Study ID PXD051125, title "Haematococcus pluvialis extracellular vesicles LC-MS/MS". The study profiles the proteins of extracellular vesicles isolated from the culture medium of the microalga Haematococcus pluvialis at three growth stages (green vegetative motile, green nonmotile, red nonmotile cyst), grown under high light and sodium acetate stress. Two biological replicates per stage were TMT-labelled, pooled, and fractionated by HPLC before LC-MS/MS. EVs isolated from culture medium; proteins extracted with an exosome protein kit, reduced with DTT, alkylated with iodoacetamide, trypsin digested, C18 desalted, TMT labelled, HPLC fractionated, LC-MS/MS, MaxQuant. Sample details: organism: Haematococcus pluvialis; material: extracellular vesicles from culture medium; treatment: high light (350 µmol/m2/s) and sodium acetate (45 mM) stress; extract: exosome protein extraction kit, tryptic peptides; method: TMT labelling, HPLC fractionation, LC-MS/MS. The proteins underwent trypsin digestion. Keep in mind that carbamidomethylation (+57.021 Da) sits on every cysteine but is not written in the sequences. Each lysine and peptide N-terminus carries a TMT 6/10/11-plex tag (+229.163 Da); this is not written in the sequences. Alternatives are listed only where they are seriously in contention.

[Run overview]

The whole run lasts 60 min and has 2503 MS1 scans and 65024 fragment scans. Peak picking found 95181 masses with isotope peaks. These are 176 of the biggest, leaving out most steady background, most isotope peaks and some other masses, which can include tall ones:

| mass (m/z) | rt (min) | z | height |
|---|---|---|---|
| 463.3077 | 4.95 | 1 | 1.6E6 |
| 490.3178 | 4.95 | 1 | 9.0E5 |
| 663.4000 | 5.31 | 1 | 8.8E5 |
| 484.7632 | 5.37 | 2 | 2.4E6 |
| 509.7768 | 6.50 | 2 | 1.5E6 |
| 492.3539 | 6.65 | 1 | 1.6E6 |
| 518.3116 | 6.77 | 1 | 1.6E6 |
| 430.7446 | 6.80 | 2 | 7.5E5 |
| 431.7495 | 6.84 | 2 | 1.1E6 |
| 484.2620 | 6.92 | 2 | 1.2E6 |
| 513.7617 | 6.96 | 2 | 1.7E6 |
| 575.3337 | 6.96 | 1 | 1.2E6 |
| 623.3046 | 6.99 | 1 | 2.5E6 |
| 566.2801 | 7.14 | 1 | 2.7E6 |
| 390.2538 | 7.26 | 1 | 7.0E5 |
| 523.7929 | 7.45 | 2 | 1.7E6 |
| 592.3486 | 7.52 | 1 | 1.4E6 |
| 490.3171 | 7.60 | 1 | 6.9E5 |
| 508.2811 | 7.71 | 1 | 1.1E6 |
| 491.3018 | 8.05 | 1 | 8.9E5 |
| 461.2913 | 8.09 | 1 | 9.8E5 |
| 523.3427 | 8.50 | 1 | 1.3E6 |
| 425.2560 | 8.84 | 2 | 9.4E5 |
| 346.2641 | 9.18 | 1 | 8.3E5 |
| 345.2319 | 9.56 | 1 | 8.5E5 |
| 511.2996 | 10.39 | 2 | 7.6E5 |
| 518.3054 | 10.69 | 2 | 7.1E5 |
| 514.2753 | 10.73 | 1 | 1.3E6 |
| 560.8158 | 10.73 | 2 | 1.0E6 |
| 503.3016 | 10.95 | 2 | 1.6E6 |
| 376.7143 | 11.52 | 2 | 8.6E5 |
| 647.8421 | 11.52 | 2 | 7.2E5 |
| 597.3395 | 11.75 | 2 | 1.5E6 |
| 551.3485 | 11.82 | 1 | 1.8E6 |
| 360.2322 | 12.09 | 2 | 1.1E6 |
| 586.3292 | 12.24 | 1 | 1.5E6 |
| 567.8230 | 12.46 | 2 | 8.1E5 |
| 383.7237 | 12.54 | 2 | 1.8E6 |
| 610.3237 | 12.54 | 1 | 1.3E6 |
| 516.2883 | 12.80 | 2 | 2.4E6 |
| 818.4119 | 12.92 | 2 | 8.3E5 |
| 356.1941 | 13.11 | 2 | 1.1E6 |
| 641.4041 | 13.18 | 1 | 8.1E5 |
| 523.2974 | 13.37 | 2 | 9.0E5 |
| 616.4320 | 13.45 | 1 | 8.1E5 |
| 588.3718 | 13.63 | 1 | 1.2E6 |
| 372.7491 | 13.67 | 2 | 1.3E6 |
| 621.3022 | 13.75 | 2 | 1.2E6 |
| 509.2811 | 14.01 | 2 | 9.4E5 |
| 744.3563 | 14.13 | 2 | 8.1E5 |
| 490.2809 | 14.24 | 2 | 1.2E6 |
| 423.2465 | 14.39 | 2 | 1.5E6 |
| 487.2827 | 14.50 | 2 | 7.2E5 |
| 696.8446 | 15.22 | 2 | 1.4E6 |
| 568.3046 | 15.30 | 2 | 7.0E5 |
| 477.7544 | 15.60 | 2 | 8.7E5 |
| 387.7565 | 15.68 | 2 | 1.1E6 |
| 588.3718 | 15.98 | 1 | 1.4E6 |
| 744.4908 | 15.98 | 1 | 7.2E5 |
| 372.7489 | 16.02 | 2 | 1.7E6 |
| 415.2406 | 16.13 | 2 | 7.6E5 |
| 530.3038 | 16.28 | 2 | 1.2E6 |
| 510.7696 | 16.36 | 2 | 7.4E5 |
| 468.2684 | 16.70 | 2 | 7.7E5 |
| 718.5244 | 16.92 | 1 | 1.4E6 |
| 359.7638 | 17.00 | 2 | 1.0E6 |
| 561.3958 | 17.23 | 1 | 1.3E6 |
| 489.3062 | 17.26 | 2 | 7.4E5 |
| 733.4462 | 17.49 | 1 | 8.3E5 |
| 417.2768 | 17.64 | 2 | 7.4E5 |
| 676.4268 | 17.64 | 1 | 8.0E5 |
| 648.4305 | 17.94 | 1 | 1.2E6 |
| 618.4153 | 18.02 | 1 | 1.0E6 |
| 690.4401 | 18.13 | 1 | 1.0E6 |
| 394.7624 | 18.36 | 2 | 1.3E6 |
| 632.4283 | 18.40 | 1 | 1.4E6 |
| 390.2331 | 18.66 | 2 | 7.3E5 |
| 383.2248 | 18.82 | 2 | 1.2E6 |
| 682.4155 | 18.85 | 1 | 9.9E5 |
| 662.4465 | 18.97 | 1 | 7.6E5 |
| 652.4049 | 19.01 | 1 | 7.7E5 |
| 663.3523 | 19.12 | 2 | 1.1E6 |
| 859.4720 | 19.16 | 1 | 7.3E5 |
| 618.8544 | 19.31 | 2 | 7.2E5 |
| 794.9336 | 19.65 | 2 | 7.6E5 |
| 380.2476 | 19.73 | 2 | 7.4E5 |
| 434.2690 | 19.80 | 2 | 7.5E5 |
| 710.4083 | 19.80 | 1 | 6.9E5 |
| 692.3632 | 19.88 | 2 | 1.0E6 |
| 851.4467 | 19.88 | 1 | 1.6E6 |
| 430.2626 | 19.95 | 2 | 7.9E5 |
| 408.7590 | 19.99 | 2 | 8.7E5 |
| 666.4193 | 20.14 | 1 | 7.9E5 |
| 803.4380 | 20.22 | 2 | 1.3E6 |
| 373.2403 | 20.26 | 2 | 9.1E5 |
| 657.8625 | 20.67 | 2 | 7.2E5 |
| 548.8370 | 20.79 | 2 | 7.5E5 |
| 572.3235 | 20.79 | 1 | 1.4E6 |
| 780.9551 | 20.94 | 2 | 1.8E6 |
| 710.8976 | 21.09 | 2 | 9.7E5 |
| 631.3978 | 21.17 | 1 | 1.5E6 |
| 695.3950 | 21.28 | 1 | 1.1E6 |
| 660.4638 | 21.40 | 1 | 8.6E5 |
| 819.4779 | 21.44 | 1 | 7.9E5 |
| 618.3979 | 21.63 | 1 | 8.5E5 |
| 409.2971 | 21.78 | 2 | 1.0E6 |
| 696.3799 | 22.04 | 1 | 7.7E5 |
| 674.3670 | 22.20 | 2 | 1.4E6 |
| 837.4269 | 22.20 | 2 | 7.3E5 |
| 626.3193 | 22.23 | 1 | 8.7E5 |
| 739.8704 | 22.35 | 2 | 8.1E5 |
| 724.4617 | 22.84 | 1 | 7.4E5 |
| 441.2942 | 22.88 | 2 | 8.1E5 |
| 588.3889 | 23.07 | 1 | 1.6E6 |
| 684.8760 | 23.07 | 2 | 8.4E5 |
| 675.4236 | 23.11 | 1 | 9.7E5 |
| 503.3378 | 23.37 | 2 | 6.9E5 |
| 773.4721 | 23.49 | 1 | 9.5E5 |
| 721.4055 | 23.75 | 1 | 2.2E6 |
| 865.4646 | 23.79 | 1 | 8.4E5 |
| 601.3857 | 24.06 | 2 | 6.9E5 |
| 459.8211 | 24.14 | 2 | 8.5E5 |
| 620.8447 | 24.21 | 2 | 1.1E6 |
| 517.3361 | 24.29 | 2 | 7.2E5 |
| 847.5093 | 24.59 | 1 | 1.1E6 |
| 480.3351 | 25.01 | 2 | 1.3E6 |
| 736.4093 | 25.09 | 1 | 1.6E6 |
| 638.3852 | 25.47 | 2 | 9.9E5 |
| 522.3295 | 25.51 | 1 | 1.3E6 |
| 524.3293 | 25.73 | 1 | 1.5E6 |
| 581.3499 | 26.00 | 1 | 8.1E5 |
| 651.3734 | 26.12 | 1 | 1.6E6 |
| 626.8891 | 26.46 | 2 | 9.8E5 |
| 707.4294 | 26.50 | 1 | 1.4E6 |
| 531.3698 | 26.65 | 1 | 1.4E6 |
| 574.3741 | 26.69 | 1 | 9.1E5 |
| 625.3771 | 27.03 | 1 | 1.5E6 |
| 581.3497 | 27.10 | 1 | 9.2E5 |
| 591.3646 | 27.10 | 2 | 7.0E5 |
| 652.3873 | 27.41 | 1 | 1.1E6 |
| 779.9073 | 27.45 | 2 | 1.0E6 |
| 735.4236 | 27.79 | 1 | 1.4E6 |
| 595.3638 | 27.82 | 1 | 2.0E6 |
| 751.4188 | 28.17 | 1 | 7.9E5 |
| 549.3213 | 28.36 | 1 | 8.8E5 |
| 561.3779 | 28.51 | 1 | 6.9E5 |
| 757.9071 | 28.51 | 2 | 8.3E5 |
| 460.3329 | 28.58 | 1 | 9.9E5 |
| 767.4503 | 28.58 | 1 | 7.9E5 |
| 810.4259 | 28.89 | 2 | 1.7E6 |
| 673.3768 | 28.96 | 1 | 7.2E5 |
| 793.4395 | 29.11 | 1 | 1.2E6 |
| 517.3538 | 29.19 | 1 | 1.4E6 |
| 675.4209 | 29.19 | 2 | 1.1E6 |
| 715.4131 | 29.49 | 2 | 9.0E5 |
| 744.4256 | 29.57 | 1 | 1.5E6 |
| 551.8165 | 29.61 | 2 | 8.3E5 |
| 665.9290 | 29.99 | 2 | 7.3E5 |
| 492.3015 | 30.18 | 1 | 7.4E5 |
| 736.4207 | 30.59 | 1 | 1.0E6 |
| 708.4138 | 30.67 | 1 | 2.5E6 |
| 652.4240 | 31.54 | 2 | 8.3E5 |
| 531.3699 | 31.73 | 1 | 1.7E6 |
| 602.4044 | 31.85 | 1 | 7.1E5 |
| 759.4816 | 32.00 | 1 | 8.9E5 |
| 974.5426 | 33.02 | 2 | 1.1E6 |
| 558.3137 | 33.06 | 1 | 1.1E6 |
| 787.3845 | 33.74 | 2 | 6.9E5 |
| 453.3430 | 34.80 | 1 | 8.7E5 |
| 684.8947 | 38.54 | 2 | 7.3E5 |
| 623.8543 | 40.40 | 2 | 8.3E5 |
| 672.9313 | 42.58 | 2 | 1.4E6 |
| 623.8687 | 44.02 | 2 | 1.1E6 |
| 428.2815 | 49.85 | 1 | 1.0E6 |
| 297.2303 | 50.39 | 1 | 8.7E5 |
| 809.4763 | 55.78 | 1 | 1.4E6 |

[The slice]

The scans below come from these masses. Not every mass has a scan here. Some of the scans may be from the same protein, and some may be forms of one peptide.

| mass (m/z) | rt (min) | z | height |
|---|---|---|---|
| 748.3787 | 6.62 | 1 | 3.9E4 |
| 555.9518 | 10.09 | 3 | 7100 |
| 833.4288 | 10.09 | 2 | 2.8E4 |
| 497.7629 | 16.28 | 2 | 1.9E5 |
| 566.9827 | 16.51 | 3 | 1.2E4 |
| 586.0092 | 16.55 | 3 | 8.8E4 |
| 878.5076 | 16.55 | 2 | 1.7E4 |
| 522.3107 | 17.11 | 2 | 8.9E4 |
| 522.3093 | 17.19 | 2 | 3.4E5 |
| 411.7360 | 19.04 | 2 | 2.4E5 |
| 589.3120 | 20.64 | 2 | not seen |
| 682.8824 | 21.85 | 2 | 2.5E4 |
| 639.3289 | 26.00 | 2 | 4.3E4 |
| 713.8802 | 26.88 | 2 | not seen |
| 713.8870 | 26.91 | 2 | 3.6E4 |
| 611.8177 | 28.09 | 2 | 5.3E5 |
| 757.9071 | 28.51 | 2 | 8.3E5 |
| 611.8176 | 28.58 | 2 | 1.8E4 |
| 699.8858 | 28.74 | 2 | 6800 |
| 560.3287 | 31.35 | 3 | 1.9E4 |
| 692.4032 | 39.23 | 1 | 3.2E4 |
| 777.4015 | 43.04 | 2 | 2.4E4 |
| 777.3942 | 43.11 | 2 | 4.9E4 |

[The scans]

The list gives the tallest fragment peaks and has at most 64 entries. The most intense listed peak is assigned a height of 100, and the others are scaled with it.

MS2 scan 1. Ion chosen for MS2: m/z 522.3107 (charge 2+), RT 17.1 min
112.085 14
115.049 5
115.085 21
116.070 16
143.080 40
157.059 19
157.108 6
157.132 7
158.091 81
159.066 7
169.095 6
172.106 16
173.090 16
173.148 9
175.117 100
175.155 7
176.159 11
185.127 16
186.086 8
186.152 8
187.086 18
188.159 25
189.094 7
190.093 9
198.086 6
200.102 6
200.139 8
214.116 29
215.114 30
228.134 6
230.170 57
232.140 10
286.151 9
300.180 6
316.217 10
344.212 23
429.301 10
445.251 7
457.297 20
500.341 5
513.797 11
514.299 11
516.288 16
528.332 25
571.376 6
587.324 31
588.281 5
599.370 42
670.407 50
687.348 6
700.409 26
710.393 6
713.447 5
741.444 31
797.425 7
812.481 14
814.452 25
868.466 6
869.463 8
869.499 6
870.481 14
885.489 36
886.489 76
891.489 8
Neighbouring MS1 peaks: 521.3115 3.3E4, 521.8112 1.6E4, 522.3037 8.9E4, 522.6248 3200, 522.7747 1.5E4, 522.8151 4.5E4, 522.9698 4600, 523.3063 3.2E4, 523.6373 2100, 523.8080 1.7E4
Assigned peaks: imm. R-NH3 (112.085) | internal AA-CO (115.085) | internal AA (143.080) | y1-H2O+ (157.108) | internal LA-CO (157.132) | y1-NH3+ (158.091) | y1+ (175.117) | internal LA (185.127) | internal AAG (200.102) | internal AAA (214.116) | y2-NH3+ (215.114) | whole tag (230.170) | y2+ (232.140) | y3-NH3+ (286.151) | a1+ (316.217) | b1+ (344.212) | a2+ (429.301) | y5+ (445.251) | b2+ (457.297) | a3+ (500.341) | p-NH3++ (513.797) | p-NH3++ M+1 (514.299) | y6+ (516.288) | b3+ (528.332) | a4+ (571.376) | y7+ (587.324) | b4+ (599.370) | b5+ (670.407) | y8+ (700.409) | a6+ (713.447) | b6+ (741.444) | b7+ (812.481) | b8+ (869.499)
Sequences that fit:
* NLAAAAAGR (very high, 99%)

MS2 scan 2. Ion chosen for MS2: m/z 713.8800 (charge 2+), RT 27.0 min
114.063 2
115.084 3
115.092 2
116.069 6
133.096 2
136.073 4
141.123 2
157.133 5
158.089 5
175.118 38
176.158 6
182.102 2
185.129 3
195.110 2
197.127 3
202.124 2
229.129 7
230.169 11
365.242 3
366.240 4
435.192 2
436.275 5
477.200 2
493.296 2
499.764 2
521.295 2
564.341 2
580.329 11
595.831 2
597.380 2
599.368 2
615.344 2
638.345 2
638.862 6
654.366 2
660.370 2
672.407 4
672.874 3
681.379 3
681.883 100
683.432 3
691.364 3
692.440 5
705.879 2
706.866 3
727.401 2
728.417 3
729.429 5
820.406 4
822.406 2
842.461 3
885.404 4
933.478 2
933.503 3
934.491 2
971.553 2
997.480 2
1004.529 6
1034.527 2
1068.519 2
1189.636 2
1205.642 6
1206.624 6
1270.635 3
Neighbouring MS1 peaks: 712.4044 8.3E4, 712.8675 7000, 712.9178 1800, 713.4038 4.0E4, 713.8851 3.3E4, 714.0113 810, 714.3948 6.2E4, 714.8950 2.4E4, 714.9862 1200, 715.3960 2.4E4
Assigned peaks: imm. Y (136.073) | y1-NH3+ (158.089) | y1+ (175.118) | y2-NH3+ (229.129) | whole tag (230.169) | a1+ (365.242) | internal SM[Oxidation]EL (477.200) | a2+ (493.296) | b2+ (521.295) | a3+ (580.329) | y6+ (672.407) | p-CH4SO++ (681.883) | b4-CH4SO+ (691.364) | b5-CH4SO+ (820.406) | b6-CH4SO+ (933.478) | b6+ (997.480) | y9+ (1034.527) | b7+ (1068.519)
Sequences that fit:
* YQSM[Oxidation]ELALAR (very high, 99%)

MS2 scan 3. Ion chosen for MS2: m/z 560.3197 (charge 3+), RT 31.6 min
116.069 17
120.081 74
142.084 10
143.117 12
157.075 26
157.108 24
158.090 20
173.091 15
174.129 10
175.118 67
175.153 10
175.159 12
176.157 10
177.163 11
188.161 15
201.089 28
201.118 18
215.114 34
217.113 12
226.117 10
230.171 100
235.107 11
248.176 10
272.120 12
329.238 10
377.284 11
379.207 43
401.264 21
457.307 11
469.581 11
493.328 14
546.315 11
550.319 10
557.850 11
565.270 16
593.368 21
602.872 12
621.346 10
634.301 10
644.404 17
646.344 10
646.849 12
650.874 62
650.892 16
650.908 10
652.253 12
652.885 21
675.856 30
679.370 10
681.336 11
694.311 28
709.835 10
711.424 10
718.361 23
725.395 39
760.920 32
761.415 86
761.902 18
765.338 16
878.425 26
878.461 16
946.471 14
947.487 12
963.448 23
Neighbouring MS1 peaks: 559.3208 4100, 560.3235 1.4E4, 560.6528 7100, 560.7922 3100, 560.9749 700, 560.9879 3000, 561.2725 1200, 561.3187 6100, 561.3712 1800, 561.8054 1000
Assigned peaks: imm. F (120.081) | y1-H2O+ (157.108) | y1-NH3+ (158.090) | y1+ (175.118) | y2-NH3+ (215.114) | whole tag (230.171) | internal AEA (272.120) | b1+ (329.238) | y3+ (379.207) | b3++ (401.264) | b5++ (493.328) | b6++ (557.850) | y5+ (565.270) | b7++ (593.368) | b8++ (650.874) | y10++ (675.856) | y6+ (694.311) | y7+ (765.338) | y8+ (878.425)
Sequences that fit:
* VKDLAEADFGR (very high, 99%)

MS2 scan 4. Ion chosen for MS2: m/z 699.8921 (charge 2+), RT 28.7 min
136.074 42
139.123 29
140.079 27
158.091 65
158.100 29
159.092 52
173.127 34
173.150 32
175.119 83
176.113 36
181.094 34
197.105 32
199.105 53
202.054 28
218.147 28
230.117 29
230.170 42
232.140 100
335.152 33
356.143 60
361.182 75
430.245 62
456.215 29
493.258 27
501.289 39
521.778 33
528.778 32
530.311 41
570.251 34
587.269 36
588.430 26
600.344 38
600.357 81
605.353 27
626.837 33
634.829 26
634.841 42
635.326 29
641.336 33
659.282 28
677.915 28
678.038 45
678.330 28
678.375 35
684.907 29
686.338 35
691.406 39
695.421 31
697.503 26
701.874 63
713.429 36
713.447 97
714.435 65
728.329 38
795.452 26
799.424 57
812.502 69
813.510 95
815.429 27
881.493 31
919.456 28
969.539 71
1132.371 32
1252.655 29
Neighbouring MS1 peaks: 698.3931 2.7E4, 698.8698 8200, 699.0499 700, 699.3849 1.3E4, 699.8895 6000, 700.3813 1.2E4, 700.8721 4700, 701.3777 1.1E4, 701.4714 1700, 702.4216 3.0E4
Assigned peaks: y1-NH3+ (158.091) | y1+ (175.119) | whole tag (230.170) | y2+ (232.140) | internal PEE (356.143) | y3+ (361.182) | b2+ (430.245) | b3+ (501.289) | y5-NH3+ (570.251) | y5+ (587.269) | b4+ (600.357) | y6+ (686.338) | b5-H2O+ (695.421) | b5+ (713.447) | y7+ (799.424) | b6+ (812.502) | y9+ (969.539)
Sequences that fit:
* AEAVLVPEEGR (very high, 99%)

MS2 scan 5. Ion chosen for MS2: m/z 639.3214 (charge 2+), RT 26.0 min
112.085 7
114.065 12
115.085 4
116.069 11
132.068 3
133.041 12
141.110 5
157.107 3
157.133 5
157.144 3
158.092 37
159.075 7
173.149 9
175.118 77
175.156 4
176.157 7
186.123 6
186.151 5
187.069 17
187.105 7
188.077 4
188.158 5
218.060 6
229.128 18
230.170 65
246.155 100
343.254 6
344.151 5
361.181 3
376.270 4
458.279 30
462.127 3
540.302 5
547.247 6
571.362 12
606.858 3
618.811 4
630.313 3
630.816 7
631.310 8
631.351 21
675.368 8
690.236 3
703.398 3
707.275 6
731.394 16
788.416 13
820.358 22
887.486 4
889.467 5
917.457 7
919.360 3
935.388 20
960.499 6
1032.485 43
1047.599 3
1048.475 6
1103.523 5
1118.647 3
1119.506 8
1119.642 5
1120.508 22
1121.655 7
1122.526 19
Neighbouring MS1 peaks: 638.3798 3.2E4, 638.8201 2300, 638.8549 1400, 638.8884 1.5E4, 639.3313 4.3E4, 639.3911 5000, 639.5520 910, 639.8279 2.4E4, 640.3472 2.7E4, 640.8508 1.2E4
Assigned peaks: imm. R-NH3 (112.085) | imm. C(cam) (133.041) | y1-H2O+ (157.107) | y1-NH3+ (158.092) | internal GE-CO (159.075) | y1+ (175.118) | internal GE (187.069) | internal CG (218.060) | y2-NH3+ (229.128) | whole tag (230.170) | y2+ (246.155) | b1+ (343.254) | y3-NH3+ (344.151) | y3+ (361.181) | b2+ (458.279) | internal CGED (462.127) | y5+ (547.247) | b3+ (571.362) | p-H2O++ (630.313) | a4+ (703.398) | y6+ (707.275) | b4+ (731.394) | b5+ (788.416) | y7+ (820.358) | a6+ (889.467) | b6+ (917.457) | y8+ (935.388) | b7+ (1032.485) | b8+ (1103.523)
Sequences that fit:
* IDLCGEDAR (very high, 99%)

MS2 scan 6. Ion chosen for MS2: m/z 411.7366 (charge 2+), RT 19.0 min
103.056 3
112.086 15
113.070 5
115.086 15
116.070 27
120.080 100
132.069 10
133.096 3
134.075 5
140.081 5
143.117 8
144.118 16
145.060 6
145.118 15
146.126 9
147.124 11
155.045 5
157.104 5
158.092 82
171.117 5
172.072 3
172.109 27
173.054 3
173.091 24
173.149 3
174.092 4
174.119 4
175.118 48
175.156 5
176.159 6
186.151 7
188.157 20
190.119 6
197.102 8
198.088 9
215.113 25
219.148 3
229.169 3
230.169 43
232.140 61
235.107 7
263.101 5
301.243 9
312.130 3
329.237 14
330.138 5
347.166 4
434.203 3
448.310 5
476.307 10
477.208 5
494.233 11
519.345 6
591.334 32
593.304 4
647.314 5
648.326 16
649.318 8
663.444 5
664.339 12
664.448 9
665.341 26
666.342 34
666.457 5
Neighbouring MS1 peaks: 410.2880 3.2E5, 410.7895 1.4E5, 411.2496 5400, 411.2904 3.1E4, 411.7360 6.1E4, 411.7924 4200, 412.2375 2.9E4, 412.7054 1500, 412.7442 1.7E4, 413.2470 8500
Assigned peaks: no ion series assigned
Sequences that fit: no reliable match

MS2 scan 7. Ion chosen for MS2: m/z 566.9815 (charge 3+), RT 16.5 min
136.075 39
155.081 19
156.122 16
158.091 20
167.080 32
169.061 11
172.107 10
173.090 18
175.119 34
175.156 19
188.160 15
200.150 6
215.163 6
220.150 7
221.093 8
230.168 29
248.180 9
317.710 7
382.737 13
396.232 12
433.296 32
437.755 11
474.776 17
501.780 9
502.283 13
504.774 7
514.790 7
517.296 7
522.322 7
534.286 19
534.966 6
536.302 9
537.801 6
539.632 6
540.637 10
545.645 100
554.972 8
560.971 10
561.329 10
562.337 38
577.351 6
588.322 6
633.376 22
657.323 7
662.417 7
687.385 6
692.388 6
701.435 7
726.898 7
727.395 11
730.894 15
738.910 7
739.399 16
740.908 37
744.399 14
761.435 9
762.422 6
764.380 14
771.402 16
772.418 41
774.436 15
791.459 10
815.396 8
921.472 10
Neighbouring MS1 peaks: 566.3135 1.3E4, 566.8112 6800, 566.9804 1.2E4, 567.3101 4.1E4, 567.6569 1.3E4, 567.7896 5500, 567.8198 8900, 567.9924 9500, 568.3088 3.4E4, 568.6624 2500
Assigned peaks: imm. Y (136.075) | whole tag (230.168) | b4++ (396.232) | y2+ (433.296) | p-CH4SO+++ (545.645) | p-H2O+++ (560.971) | y3+ (562.337) | y4+ (633.376) | b3+ (662.417) | y5-NH3+ (744.399) | y5+ (761.435) | b4-NH3+ (774.436) | b4+ (791.459) | b5-NH3+ (921.472)
Sequences that fit:
* RLYEM[Oxidation]QAEGK (high, 90%)

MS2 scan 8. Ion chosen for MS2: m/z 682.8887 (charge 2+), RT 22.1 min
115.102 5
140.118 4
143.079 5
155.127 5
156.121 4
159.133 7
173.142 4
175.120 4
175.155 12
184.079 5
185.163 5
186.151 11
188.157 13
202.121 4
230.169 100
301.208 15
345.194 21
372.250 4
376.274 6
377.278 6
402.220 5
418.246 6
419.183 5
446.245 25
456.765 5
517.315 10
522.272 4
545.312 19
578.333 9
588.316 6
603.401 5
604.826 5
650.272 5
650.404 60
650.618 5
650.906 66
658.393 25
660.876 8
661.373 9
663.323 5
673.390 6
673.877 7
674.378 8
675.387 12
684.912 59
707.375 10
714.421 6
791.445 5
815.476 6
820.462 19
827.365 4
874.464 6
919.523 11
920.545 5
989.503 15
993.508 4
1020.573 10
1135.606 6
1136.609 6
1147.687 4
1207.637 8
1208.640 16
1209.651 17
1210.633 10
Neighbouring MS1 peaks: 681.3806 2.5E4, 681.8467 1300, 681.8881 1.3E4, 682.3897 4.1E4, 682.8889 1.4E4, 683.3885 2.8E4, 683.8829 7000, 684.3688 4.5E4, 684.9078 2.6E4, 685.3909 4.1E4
Assigned peaks: whole tag (230.169) | b1+ (345.194) | y1+ (376.274) | y5-NH3++ (402.220) | a2+ (418.246) | b2+ (446.245) | a3+ (517.315) | b3+ (545.312) | y3+ (578.333) | b4+ (658.393) | p-H2O++ (673.877) | p-NH3++ (674.378) | y4+ (707.375) | y5+ (820.462) | b6+ (874.464) | y6+ (919.523) | b7+ (989.503) | y7+ (1020.573)
Sequences that fit:
* DTVIESDK (very high, 99%)

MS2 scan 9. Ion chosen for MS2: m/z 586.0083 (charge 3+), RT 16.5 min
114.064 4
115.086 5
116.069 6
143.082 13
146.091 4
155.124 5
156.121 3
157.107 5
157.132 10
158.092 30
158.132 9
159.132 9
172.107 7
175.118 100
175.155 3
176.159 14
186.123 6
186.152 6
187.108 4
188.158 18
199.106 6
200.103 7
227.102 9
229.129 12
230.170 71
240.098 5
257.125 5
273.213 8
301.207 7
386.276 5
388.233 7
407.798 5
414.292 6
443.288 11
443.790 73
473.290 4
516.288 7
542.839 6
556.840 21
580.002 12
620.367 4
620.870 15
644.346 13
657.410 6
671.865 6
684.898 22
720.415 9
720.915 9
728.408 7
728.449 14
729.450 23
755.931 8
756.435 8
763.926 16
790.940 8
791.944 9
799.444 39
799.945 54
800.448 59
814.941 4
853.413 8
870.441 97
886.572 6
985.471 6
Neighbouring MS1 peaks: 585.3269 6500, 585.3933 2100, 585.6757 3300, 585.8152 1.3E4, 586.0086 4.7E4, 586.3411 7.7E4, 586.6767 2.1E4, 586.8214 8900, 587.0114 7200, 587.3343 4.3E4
Assigned peaks: internal AA-CO (115.086) | internal AA (143.082) | y1-H2O+ (157.107) | y1-NH3+ (158.092) | internal QA-CO (172.107) | y1+ (175.118) | internal PE-CO (199.106) | internal QA (200.103) | internal PE (227.102) | y2-NH3+ (229.129) | whole tag (230.170) | internal QQ (257.125) | a1+ (273.213) | b1+ (301.207) | b3++ (386.276) | y4+ (388.233) | b2+ (414.292) | b4++ (443.790) | internal KD (473.290) | y5+ (516.288) | b6++ (556.840) | p-H2O+++ (580.002) | b7++ (620.870) | y6+ (644.346) | y10++ (671.865) | b8++ (684.898) | b9++ (720.415) | b9++ M+1 (720.915) | y11++ (728.408) | b10++ (755.931) | b10++ M+1 (756.435) | y8-NH3+ (853.413) | y8+ (870.441) | b4+ (886.572) | y9+ (985.471)
Sequences that fit:
* AIKDPEQQAAAR (very high, 99%)

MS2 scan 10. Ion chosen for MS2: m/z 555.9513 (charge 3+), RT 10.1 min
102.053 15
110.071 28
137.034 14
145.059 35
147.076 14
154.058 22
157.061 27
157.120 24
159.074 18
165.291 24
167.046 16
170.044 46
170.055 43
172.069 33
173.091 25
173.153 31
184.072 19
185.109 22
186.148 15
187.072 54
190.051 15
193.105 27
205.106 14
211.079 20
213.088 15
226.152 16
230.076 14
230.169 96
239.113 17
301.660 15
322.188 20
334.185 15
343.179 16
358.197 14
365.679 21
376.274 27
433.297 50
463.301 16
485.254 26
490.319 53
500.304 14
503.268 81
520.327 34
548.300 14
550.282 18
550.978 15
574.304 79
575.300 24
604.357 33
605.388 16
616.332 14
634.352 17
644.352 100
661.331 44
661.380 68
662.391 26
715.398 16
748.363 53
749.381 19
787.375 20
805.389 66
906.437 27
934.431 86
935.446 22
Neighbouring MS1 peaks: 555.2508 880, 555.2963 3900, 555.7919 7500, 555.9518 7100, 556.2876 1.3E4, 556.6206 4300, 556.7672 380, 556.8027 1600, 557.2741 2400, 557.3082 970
Assigned peaks: internal GE (187.072) | whole tag (230.169) | y6-NH3++ (358.197) | y1+ (376.274) | y2+ (433.297) | b3-H2O+ (485.254) | y3+ (490.319) | b3+ (503.268) | p-NH3+++ (550.282) | b4+ (574.304) | y4+ (604.357) | y5-NH3+ (644.352) | b5+ (661.331) | y5+ (661.380) | y6-NH3+ (715.398) | b6+ (748.363) | b7-H2O+ (787.375) | b7+ (805.389) | a8+ (906.437) | b8+ (934.431)
Sequences that fit:
* ADSASSGEAGNGGK (very high, 99%)

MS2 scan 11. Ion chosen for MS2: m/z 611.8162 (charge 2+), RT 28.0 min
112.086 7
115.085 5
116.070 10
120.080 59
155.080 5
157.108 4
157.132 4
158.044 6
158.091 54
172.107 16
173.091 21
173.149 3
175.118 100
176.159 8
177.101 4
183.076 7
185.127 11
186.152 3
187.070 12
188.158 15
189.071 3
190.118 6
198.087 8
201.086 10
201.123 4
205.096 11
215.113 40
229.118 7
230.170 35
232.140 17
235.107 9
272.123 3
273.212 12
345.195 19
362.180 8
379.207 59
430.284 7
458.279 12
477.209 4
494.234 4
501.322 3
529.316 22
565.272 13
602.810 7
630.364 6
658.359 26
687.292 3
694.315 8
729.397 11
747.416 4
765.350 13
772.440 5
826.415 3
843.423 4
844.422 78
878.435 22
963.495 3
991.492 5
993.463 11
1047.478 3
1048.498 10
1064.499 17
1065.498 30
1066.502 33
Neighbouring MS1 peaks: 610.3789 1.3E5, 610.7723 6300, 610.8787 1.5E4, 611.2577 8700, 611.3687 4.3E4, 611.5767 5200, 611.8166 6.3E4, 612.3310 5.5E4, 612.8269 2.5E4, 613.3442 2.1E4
Relative to scan 3, the neutral mass is about 456.32 Da lighter. Shared peaks include that scan's y1+, y3+, y5+, y6+, y7+ and y8+.
Assigned peaks: imm. R-NH3 (112.086) | imm. F (120.080) | y1-H2O+ (157.108) | internal LA-CO (157.132) | y1-NH3+ (158.091) | internal AE-CO (173.091) | y1+ (175.118) | internal FG-CO (177.101) | internal AE-H2O (183.076) | internal LA (185.127) | internal AD (187.070) | internal AE (201.086) | internal FG (205.096) | y2-NH3+ (215.113) | whole tag (230.170) | y2+ (232.140) | internal AEA (272.123) | b1+ (345.195) | y3-NH3+ (362.180) | y3+ (379.207) | a2+ (430.284) | b2+ (458.279) | y4-NH3+ (477.209) | y4+ (494.234) | a3+ (501.322) | b3+ (529.316) | y5+ (565.272) | p-H2O++ (602.810) | a4+ (630.364) | b4+ (658.359) | y6+ (694.315) | b5+ (729.397) | y7+ (765.350) | b6-H2O+ (826.415) | b6+ (844.422) | y8+ (878.435) | a7+ (963.495) | b7+ (991.492)
Sequences that fit:
* DLAEADFGR (very high, 99%)

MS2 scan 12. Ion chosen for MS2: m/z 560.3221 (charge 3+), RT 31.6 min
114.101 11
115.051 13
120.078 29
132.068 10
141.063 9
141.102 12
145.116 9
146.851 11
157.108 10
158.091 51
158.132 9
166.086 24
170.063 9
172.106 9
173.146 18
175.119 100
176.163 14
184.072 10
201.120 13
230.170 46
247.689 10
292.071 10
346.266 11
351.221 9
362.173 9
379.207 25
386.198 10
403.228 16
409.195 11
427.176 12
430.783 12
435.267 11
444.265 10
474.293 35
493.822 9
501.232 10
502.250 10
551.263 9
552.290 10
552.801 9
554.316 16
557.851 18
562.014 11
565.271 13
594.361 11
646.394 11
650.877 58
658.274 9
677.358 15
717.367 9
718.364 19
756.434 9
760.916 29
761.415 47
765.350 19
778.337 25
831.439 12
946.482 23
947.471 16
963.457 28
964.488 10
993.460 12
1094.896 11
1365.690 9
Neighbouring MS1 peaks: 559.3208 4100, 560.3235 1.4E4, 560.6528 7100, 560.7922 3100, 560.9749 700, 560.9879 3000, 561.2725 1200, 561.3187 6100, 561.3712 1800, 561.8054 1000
Same precursor as scan 3 and at about the same time. Recurring here: that scan's b6++, b8++, y1+, y3+, y5+ and y7+.
Assigned peaks: imm. F (120.078) | y1-H2O+ (157.108) | y1-NH3+ (158.091) | y1+ (175.119) | whole tag (230.170) | y3+ (379.207) | p-H2O+++ (554.316) | b6++ (557.851) | y5+ (565.271) | b8++ (650.877) | y7+ (765.350) | y9+ (993.460)
Sequences that fit:
* VKDLAEADFGR (high, 95%)

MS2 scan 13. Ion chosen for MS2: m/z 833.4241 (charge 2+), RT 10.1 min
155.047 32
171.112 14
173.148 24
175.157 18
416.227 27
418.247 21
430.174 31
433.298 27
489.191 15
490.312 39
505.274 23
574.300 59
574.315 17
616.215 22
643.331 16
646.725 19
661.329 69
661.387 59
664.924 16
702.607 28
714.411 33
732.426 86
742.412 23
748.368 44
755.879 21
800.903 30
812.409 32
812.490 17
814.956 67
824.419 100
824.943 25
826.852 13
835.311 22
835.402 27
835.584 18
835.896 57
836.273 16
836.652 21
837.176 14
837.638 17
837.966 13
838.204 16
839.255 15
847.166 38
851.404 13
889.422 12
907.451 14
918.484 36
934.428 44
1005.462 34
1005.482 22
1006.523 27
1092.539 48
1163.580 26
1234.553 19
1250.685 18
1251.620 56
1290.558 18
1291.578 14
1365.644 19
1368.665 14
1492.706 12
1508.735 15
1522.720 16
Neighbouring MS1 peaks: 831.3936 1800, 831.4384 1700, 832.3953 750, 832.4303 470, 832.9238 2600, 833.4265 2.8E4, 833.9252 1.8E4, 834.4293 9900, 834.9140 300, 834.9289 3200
The same neutral mass as scan 10, at another charge and at about the same time. Shared peaks include that scan's b4+, b5+, b6+, b8+, y2+, y3+ and y5+.
Assigned peaks: b2+ (416.227) | y2+ (433.298) | y3+ (490.312) | b4+ (574.300) | b5-H2O+ (643.331) | b5+ (661.329) | y5+ (661.387) | y6+ (732.426) | b6+ (748.368) | p-H2O++ (824.419) | y8+ (918.484) | b8+ (934.428) | b9+ (1005.462) | y10+ (1092.539) | y11+ (1163.580) | b13+ (1290.558) | y13+ (1365.644)
Sequences that fit:
* ADSASSGEAGNGGK (very high, 99%)

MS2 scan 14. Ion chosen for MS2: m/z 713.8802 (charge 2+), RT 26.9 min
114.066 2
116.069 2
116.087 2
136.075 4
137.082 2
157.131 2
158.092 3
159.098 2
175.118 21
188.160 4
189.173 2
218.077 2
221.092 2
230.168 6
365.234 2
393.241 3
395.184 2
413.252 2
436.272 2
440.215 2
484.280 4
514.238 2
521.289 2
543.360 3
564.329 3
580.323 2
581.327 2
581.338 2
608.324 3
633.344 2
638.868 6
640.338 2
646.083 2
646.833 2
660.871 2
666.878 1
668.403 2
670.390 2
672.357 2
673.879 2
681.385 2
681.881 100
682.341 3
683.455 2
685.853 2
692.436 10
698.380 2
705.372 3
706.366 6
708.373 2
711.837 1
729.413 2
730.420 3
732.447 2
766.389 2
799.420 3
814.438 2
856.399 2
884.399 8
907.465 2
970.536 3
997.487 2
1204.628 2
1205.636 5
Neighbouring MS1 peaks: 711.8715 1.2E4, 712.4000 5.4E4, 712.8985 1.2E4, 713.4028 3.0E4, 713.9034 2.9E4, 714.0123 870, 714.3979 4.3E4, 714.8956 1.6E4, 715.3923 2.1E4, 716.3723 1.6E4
The same precursor as scan 2 and at about the same time. The peaks in common include scan 2's b2+, b6+ and y1+.
Assigned peaks: imm. Y (136.075) | y1-NH3+ (158.092) | y1+ (175.118) | whole tag (230.168) | a1+ (365.234) | y4-NH3+ (413.252) | b2+ (521.289) | y5+ (543.360) | a3+ (580.323) | b3+ (608.324) | p-CH4SO++ (681.881) | p-NH3++ (705.372) | a5+ (856.399) | b5+ (884.399) | b6+ (997.487)
Sequences that fit:
* YQSM[Oxidation]ELALAR (very high, 99%)

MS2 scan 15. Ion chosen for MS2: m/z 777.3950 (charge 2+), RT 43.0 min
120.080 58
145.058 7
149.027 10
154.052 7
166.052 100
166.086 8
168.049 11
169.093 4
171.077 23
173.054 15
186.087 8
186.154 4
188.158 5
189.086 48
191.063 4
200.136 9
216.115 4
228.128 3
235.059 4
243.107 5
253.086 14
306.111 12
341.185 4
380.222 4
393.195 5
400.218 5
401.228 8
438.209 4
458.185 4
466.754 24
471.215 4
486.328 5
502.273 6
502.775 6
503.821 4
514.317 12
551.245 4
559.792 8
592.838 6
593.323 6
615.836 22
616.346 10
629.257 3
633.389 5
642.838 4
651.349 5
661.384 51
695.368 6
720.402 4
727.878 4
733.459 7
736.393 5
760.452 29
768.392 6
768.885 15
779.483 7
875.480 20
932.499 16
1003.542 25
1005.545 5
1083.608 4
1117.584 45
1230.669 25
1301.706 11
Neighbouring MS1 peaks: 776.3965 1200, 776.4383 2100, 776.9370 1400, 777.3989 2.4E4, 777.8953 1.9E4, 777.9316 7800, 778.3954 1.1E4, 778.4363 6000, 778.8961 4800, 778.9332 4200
Assigned peaks: imm. F (120.080) | y1+ (166.052) | internal DG (173.054) | internal AN (186.087) | y2-CH4SO+ (189.086) | internal GAN (243.107) | y2+ (253.086) | y3-H2O+ (306.111) | b2+ (401.228) | a3+ (486.328) | b3+ (514.317) | y5+ (551.245) | a4+ (633.389) | b4+ (661.384) | b5+ (760.452) | p-H2O++ (768.392) | p-NH3++ (768.885) | b6+ (875.480) | b7+ (932.499) | b8+ (1003.542) | b9+ (1117.584) | b10+ (1230.669) | b11+ (1301.706)
Sequences that fit:
* GNIFVDGANIASM[Oxidation] (very high, 99%)

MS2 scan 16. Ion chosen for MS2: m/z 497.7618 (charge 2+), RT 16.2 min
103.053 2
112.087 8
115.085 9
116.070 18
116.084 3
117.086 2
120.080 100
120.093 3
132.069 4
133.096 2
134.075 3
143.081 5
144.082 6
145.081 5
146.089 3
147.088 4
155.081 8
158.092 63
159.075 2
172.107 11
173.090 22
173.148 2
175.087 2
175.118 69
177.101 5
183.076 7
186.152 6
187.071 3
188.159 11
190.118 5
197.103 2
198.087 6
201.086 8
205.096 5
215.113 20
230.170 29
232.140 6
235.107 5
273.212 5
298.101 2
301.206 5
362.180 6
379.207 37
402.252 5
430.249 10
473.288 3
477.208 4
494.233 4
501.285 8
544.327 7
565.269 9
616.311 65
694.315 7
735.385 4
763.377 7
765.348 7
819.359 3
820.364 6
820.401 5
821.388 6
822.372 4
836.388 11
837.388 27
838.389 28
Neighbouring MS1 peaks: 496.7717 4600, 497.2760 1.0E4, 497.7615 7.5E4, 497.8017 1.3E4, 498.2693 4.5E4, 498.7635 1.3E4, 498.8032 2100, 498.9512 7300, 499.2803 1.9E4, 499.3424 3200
Relative to scan 11, the neutral mass is about 228.11 Da lighter. The peaks in common include scan 11's y1+, y2+, y3+, y4+, y5+ and y6+. Moved by the same mass: scan 11's b3+ to 301.206 (b1+ here), b4+ to 430.249 (b2+ here), b5+ to 501.285 (b3+ here), b6+ to 616.311 (b4+ here), b7+ to 763.377 (b5+ here).
Assigned peaks: imm. R-NH3 (112.087) | imm. F (120.080) | y1-NH3+ (158.092) | internal AD-CO (159.075) | internal EA-CO (173.090) | y1+ (175.118) | internal FG-CO (177.101) | internal EA-H2O (183.076) | internal AD (187.071) | internal EA (201.086) | internal FG (205.096) | y2-NH3+ (215.113) | whole tag (230.170) | y2+ (232.140) | a1+ (273.212) | b1+ (301.206) | y3-NH3+ (362.180) | y3+ (379.207) | a2+ (402.252) | b2+ (430.249) | a3+ (473.288) | y4-NH3+ (477.208) | y4+ (494.233) | b3+ (501.285) | y5+ (565.269) | b4+ (616.311) | y6+ (694.315) | a5+ (735.385) | b5+ (763.377) | b6+ (820.401)
Sequences that fit:
* AEADFGR (very high, 99%)

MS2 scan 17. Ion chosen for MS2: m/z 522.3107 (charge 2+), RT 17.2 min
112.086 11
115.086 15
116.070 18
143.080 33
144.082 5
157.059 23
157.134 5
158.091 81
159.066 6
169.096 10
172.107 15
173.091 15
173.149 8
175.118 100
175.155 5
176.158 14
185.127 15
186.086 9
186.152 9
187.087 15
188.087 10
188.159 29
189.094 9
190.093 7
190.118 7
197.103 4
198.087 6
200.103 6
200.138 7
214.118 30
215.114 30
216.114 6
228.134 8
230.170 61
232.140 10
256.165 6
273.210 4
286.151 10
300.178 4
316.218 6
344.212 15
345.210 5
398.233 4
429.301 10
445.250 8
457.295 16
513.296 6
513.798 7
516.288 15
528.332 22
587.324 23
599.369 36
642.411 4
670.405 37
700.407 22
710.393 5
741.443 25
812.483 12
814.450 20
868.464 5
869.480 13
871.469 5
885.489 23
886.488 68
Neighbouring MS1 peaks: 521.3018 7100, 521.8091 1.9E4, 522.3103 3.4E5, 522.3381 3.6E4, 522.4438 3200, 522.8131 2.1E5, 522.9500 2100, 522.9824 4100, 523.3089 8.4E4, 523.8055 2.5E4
Same precursor as scan 1 and at about the same time. The peaks in common include that scan's b6+, b7+, y1+, y2+, y5+, y6+, y7+ and y8+.
Assigned peaks: imm. R-NH3 (112.086) | internal AA-CO (115.086) | internal AA (143.080) | internal AA M+1 (144.082) | internal LA-CO (157.134) | y1-NH3+ (158.091) | y1+ (175.118) | internal LA (185.127) | internal AAG (200.103) | internal AAA (214.118) | y2-NH3+ (215.114) | y2-NH3+ M+1 (216.114) | whole tag (230.170) | y2+ (232.140) | internal LAA (256.165) | y3-NH3+ (286.151) | a1+ (316.218) | b1+ (344.212) | a2+ (429.301) | y5+ (445.250) | b2+ (457.295) | p-NH3++ (513.798) | y6+ (516.288) | b3+ (528.332) | y7+ (587.324) | b4+ (599.369) | a5+ (642.411) | b5+ (670.405) | y8+ (700.407) | b6+ (741.443) | b7+ (812.483)
Sequences that fit:
* NLAAAAAGR (very high, 99%)

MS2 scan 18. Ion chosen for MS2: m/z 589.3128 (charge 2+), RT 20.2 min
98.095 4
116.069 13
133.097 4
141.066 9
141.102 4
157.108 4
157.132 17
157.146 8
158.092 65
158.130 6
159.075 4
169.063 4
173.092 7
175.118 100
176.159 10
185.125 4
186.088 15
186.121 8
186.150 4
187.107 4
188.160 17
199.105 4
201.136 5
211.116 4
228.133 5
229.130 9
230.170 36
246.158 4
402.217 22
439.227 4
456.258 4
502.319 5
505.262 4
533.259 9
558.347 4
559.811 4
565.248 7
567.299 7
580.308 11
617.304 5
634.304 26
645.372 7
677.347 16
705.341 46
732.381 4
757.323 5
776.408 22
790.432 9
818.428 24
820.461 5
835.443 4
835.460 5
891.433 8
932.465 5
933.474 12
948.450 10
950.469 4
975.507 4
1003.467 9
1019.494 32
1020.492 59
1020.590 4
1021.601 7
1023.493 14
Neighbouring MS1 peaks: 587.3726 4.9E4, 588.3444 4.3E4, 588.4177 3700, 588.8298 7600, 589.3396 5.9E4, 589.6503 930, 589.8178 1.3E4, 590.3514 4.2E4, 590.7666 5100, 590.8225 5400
Assigned peaks: y1-H2O+ (157.108) | y1-NH3+ (158.092) | internal TA (173.092) | y1+ (175.118) | internal NA (186.088) | internal LN (228.133) | y2-NH3+ (229.130) | whole tag (230.170) | y2+ (246.158) | b2+ (402.217) | y4-NH3+ (456.258) | a3+ (505.262) | b3+ (533.259) | p-H2O++ (580.308) | b4+ (634.304) | y6+ (645.372) | a5+ (677.347) | b5+ (705.341) | y7+ (776.408) | a6+ (790.432) | b6+ (818.428) | y8+ (891.433) | b7+ (932.465)
Sequences that fit:
* GDMTALNAR (very high, 99%)

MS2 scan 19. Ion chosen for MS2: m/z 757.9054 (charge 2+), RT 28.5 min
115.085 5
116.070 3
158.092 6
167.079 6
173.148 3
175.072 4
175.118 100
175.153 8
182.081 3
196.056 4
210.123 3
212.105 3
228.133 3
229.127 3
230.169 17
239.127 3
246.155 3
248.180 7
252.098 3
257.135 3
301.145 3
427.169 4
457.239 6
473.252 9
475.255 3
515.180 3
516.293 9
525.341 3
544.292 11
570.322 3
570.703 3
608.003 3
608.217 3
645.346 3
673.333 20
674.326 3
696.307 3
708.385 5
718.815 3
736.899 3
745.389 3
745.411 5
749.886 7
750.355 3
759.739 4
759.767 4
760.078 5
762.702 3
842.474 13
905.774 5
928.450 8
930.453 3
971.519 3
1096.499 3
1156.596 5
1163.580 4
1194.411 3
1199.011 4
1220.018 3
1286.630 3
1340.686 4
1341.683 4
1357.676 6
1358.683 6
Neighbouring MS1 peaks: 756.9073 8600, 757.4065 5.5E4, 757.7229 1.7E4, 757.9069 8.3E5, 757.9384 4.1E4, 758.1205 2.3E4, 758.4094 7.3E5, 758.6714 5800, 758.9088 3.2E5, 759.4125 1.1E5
Assigned peaks: y1-NH3+ (158.092) | y1+ (175.118) | whole tag (230.169) | y4-NH3+ (457.239) | b2+ (473.252) | a3+ (516.293) | b3+ (544.292) | y5-NH3+ (570.322) | b4+ (673.333) | y7+ (745.411) | y8+ (842.474) | b7+ (928.450) | y9+ (971.519) | y11+ (1156.596) | b11+ (1340.686) | b11+ M+1 (1341.683)
Sequences that fit:
* ENAEPSALLADR (very high, 99%)

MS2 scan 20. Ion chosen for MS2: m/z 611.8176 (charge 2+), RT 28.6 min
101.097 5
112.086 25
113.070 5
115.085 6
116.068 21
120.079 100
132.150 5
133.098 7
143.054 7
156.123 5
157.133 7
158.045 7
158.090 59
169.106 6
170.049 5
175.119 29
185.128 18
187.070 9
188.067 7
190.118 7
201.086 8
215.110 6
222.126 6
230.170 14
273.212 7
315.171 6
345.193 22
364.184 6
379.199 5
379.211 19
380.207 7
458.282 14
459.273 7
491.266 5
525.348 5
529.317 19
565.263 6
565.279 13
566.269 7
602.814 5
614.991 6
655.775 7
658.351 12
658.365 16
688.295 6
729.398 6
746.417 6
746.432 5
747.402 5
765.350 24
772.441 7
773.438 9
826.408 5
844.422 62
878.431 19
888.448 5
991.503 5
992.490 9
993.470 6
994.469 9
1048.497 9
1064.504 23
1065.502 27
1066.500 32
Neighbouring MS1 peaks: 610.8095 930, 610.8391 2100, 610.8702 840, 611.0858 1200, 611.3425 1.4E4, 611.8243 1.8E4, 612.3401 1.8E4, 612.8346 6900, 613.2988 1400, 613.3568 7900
Same precursor as scan 11. Recurring here: scan 11's b5+, b6+, b7+, y1+, y3+, y5+, y7+ and y8+.
Assigned peaks: imm. R-NH3 (112.086) | imm. F (120.079) | internal LA-CO (157.133) | y1-NH3+ (158.090) | y1+ (175.119) | internal LA (185.128) | internal AD (187.070) | internal AE (201.086) | y2-NH3+ (215.110) | whole tag (230.170) | b1+ (345.193) | y3+ (379.211) | b2+ (458.282) | b3+ (529.317) | y5+ (565.279) | p-H2O++ (602.814) | b4+ (658.365) | b5+ (729.398) | y7+ (765.350) | b6-H2O+ (826.408) | b6+ (844.422) | y8+ (878.431) | b7+ (991.503) | b8+ (1048.497)
Sequences that fit:
* DLAEADFGR (very high, 99%)

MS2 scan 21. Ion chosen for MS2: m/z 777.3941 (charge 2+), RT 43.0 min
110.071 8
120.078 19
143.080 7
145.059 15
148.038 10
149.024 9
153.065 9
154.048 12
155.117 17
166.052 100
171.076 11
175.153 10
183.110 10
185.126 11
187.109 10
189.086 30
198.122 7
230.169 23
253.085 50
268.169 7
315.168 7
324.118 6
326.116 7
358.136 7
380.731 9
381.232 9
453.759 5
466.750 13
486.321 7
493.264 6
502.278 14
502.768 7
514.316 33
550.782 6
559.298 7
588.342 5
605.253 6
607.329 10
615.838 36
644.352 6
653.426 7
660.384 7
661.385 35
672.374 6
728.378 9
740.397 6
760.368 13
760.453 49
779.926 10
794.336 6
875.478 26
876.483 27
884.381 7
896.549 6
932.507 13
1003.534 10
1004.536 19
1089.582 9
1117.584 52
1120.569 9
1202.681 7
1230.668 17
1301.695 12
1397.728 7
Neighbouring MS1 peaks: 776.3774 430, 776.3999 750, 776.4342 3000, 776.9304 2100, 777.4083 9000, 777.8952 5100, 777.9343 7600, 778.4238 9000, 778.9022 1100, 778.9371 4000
Same precursor as scan 15 and at about the same time. Shared peaks include scan 15's b6+, b7+, b8+, b9+, b10+, b11+, y1+ and y2+.
Assigned peaks: imm. F (120.078) | y1+ (166.052) | internal IA (185.126) | y2-CH4SO+ (189.086) | whole tag (230.169) | y2+ (253.085) | y3+ (324.118) | internal DGAN (358.136) | a3+ (486.321) | b3+ (514.316) | y6-NH3+ (605.253) | b4-NH3+ (644.352) | b4+ (661.385) | b5+ (760.453) | y8+ (794.336) | b6+ (875.478) | b6+ M+1 (876.483) | b7+ (932.507) | b8+ (1003.534) | a9+ (1089.582) | b9+ (1117.584) | b10+ (1230.668) | b11+ (1301.695)
Sequences that fit:
* GNIFVDGANIASM[Oxidation] (very high, 99%)

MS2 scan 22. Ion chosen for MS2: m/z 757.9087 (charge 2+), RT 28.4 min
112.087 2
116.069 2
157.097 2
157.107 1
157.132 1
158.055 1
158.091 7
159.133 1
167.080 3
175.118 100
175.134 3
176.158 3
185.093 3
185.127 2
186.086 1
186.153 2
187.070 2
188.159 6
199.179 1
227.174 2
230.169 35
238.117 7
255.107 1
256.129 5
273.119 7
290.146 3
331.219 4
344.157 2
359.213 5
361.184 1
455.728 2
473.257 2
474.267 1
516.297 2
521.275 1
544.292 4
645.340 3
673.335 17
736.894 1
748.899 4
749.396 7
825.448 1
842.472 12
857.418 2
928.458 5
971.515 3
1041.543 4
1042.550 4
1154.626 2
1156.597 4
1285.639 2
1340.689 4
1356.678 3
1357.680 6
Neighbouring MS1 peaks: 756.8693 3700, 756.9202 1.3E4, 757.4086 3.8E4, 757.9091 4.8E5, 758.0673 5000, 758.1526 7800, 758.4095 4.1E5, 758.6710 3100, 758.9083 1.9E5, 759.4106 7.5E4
Same precursor as scan 19 and at about the same time. Recurring here: scan 19's b3+, b4+, b7+, b11+, y1+, y8+, y9+ and y11+.
Assigned peaks: imm. R-NH3 (112.087) | internal PS-CO (157.097) | y1-H2O+ (157.107) | internal AL-CO (157.132) | y1-NH3+ (158.091) | internal PS-H2O (167.080) | y1+ (175.118) | internal PS (185.093) | internal AL (185.127) | internal NA (186.086) | internal AD (187.070) | internal LL-CO (199.179) | internal LL (227.174) | whole tag (230.169) | internal PSA-H2O (238.117) | internal PSA (256.129) | y2-NH3+ (273.119) | y2+ (290.146) | a1+ (331.219) | y3-NH3+ (344.157) | b1+ (359.213) | y3+ (361.184) | b2+ (473.257) | y4+ (474.267) | a3+ (516.297) | b3+ (544.292) | a4+ (645.340) | b4+ (673.335) | p-H2O++ (748.899) | p-NH3++ (749.396) | y8-NH3+ (825.448) | y8+ (842.472) | b6+ (857.418) | b7+ (928.458) | y9+ (971.515) | b8+ (1041.543) | y10+ (1042.550) | b9+ (1154.626) | y11+ (1156.597) | b11+ (1340.689)
Sequences that fit:
* ENAEPSALLADR (high, 90%)

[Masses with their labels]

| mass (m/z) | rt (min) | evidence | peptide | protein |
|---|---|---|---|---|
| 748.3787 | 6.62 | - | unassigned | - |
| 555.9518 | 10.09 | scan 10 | ADSASSGEAGNGGK | ABC transporter (A0A6A0A2V3) |
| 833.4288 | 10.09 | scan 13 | ADSASSGEAGNGGK | ABC transporter (A0A6A0A2V3) |
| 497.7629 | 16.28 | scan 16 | AEADFGR | Adenosylhomocysteinase (A0A6A0A6R6) |
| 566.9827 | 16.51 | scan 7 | RLYEM[Oxidation]QAEGK | Adenosylhomocysteinase (A0A6A0A6R6) |
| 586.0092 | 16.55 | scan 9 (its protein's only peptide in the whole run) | AIKDPEQQAAAR | GST C-terminal domain-containing protein (A0A6A0A2Z9) (rests on one peptide) |
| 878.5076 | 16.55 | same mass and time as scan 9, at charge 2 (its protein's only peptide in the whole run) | AIKDPEQQAAAR | GST C-terminal domain-containing protein (A0A6A0A2Z9) (rests on one peptide) |
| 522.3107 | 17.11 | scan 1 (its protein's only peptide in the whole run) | NLAAAAAGR | NADH dehydrogenase (A0A699ZKG3) (rests on one peptide) |
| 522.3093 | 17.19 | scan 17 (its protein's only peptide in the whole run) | NLAAAAAGR | NADH dehydrogenase (A0A699ZKG3) (rests on one peptide) |
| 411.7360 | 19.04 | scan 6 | unassigned | - |
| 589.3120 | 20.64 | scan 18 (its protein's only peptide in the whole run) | GDMTALNAR | Uncharacterized protein (A0A699Z9I8) (rests on one peptide) |
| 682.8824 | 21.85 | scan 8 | DTVIESDK | ABC transporter (A0A6A0A2V3) |
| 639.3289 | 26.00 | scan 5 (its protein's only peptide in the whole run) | IDLCGEDAR | CobW C-terminal domain-containing protein (A0A699YUU5) (rests on one peptide) |
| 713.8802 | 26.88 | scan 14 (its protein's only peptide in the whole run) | YQSM[Oxidation]ELALAR | Calcium load-activated calcium channel (A0A699ZR93) (rests on one peptide) |
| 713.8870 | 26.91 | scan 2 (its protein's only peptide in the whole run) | YQSM[Oxidation]ELALAR | Calcium load-activated calcium channel (A0A699ZR93) (rests on one peptide) |
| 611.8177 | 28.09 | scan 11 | DLAEADFGR | Adenosylhomocysteinase (A0A6A0A6R6) |
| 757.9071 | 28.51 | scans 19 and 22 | ENAEPSALLADR | ABC transporter (A0A6A0A2V3) |
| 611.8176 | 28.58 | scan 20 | DLAEADFGR | Adenosylhomocysteinase (A0A6A0A6R6) |
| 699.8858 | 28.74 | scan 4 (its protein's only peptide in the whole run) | AEAVLVPEEGR | Uncharacterized protein (A0A699YRB1) (rests on one peptide) |
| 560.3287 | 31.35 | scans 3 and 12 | VKDLAEADFGR | Adenosylhomocysteinase (A0A6A0A6R6) |
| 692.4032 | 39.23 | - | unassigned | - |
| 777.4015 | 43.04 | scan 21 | GNIFVDGANIASM[Oxidation] | ABC transporter (A0A6A0A2V3) |
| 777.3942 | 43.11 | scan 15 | GNIFVDGANIASM[Oxidation] | ABC transporter (A0A6A0A2V3) |

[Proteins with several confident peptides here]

- Scans 3, 7, 11, 12, 16 and 20: 4 peptides of Adenosylhomocysteinase (HaLaN_26700, A0A6A0A6R6, Haematococcus lacustris). These scans cover residues 23-33 and 219-228 of its 489 residues.
- Scans 8, 10, 13, 15, 19, 21 and 22: 4 peptides of ABC transporter (HaLaN_24770, A0A6A0A2V3, Haematococcus lacustris). These scans cover residues 993-1006, 1094-1106, 1234-1241 and 1252-1263 of its 1295 residues.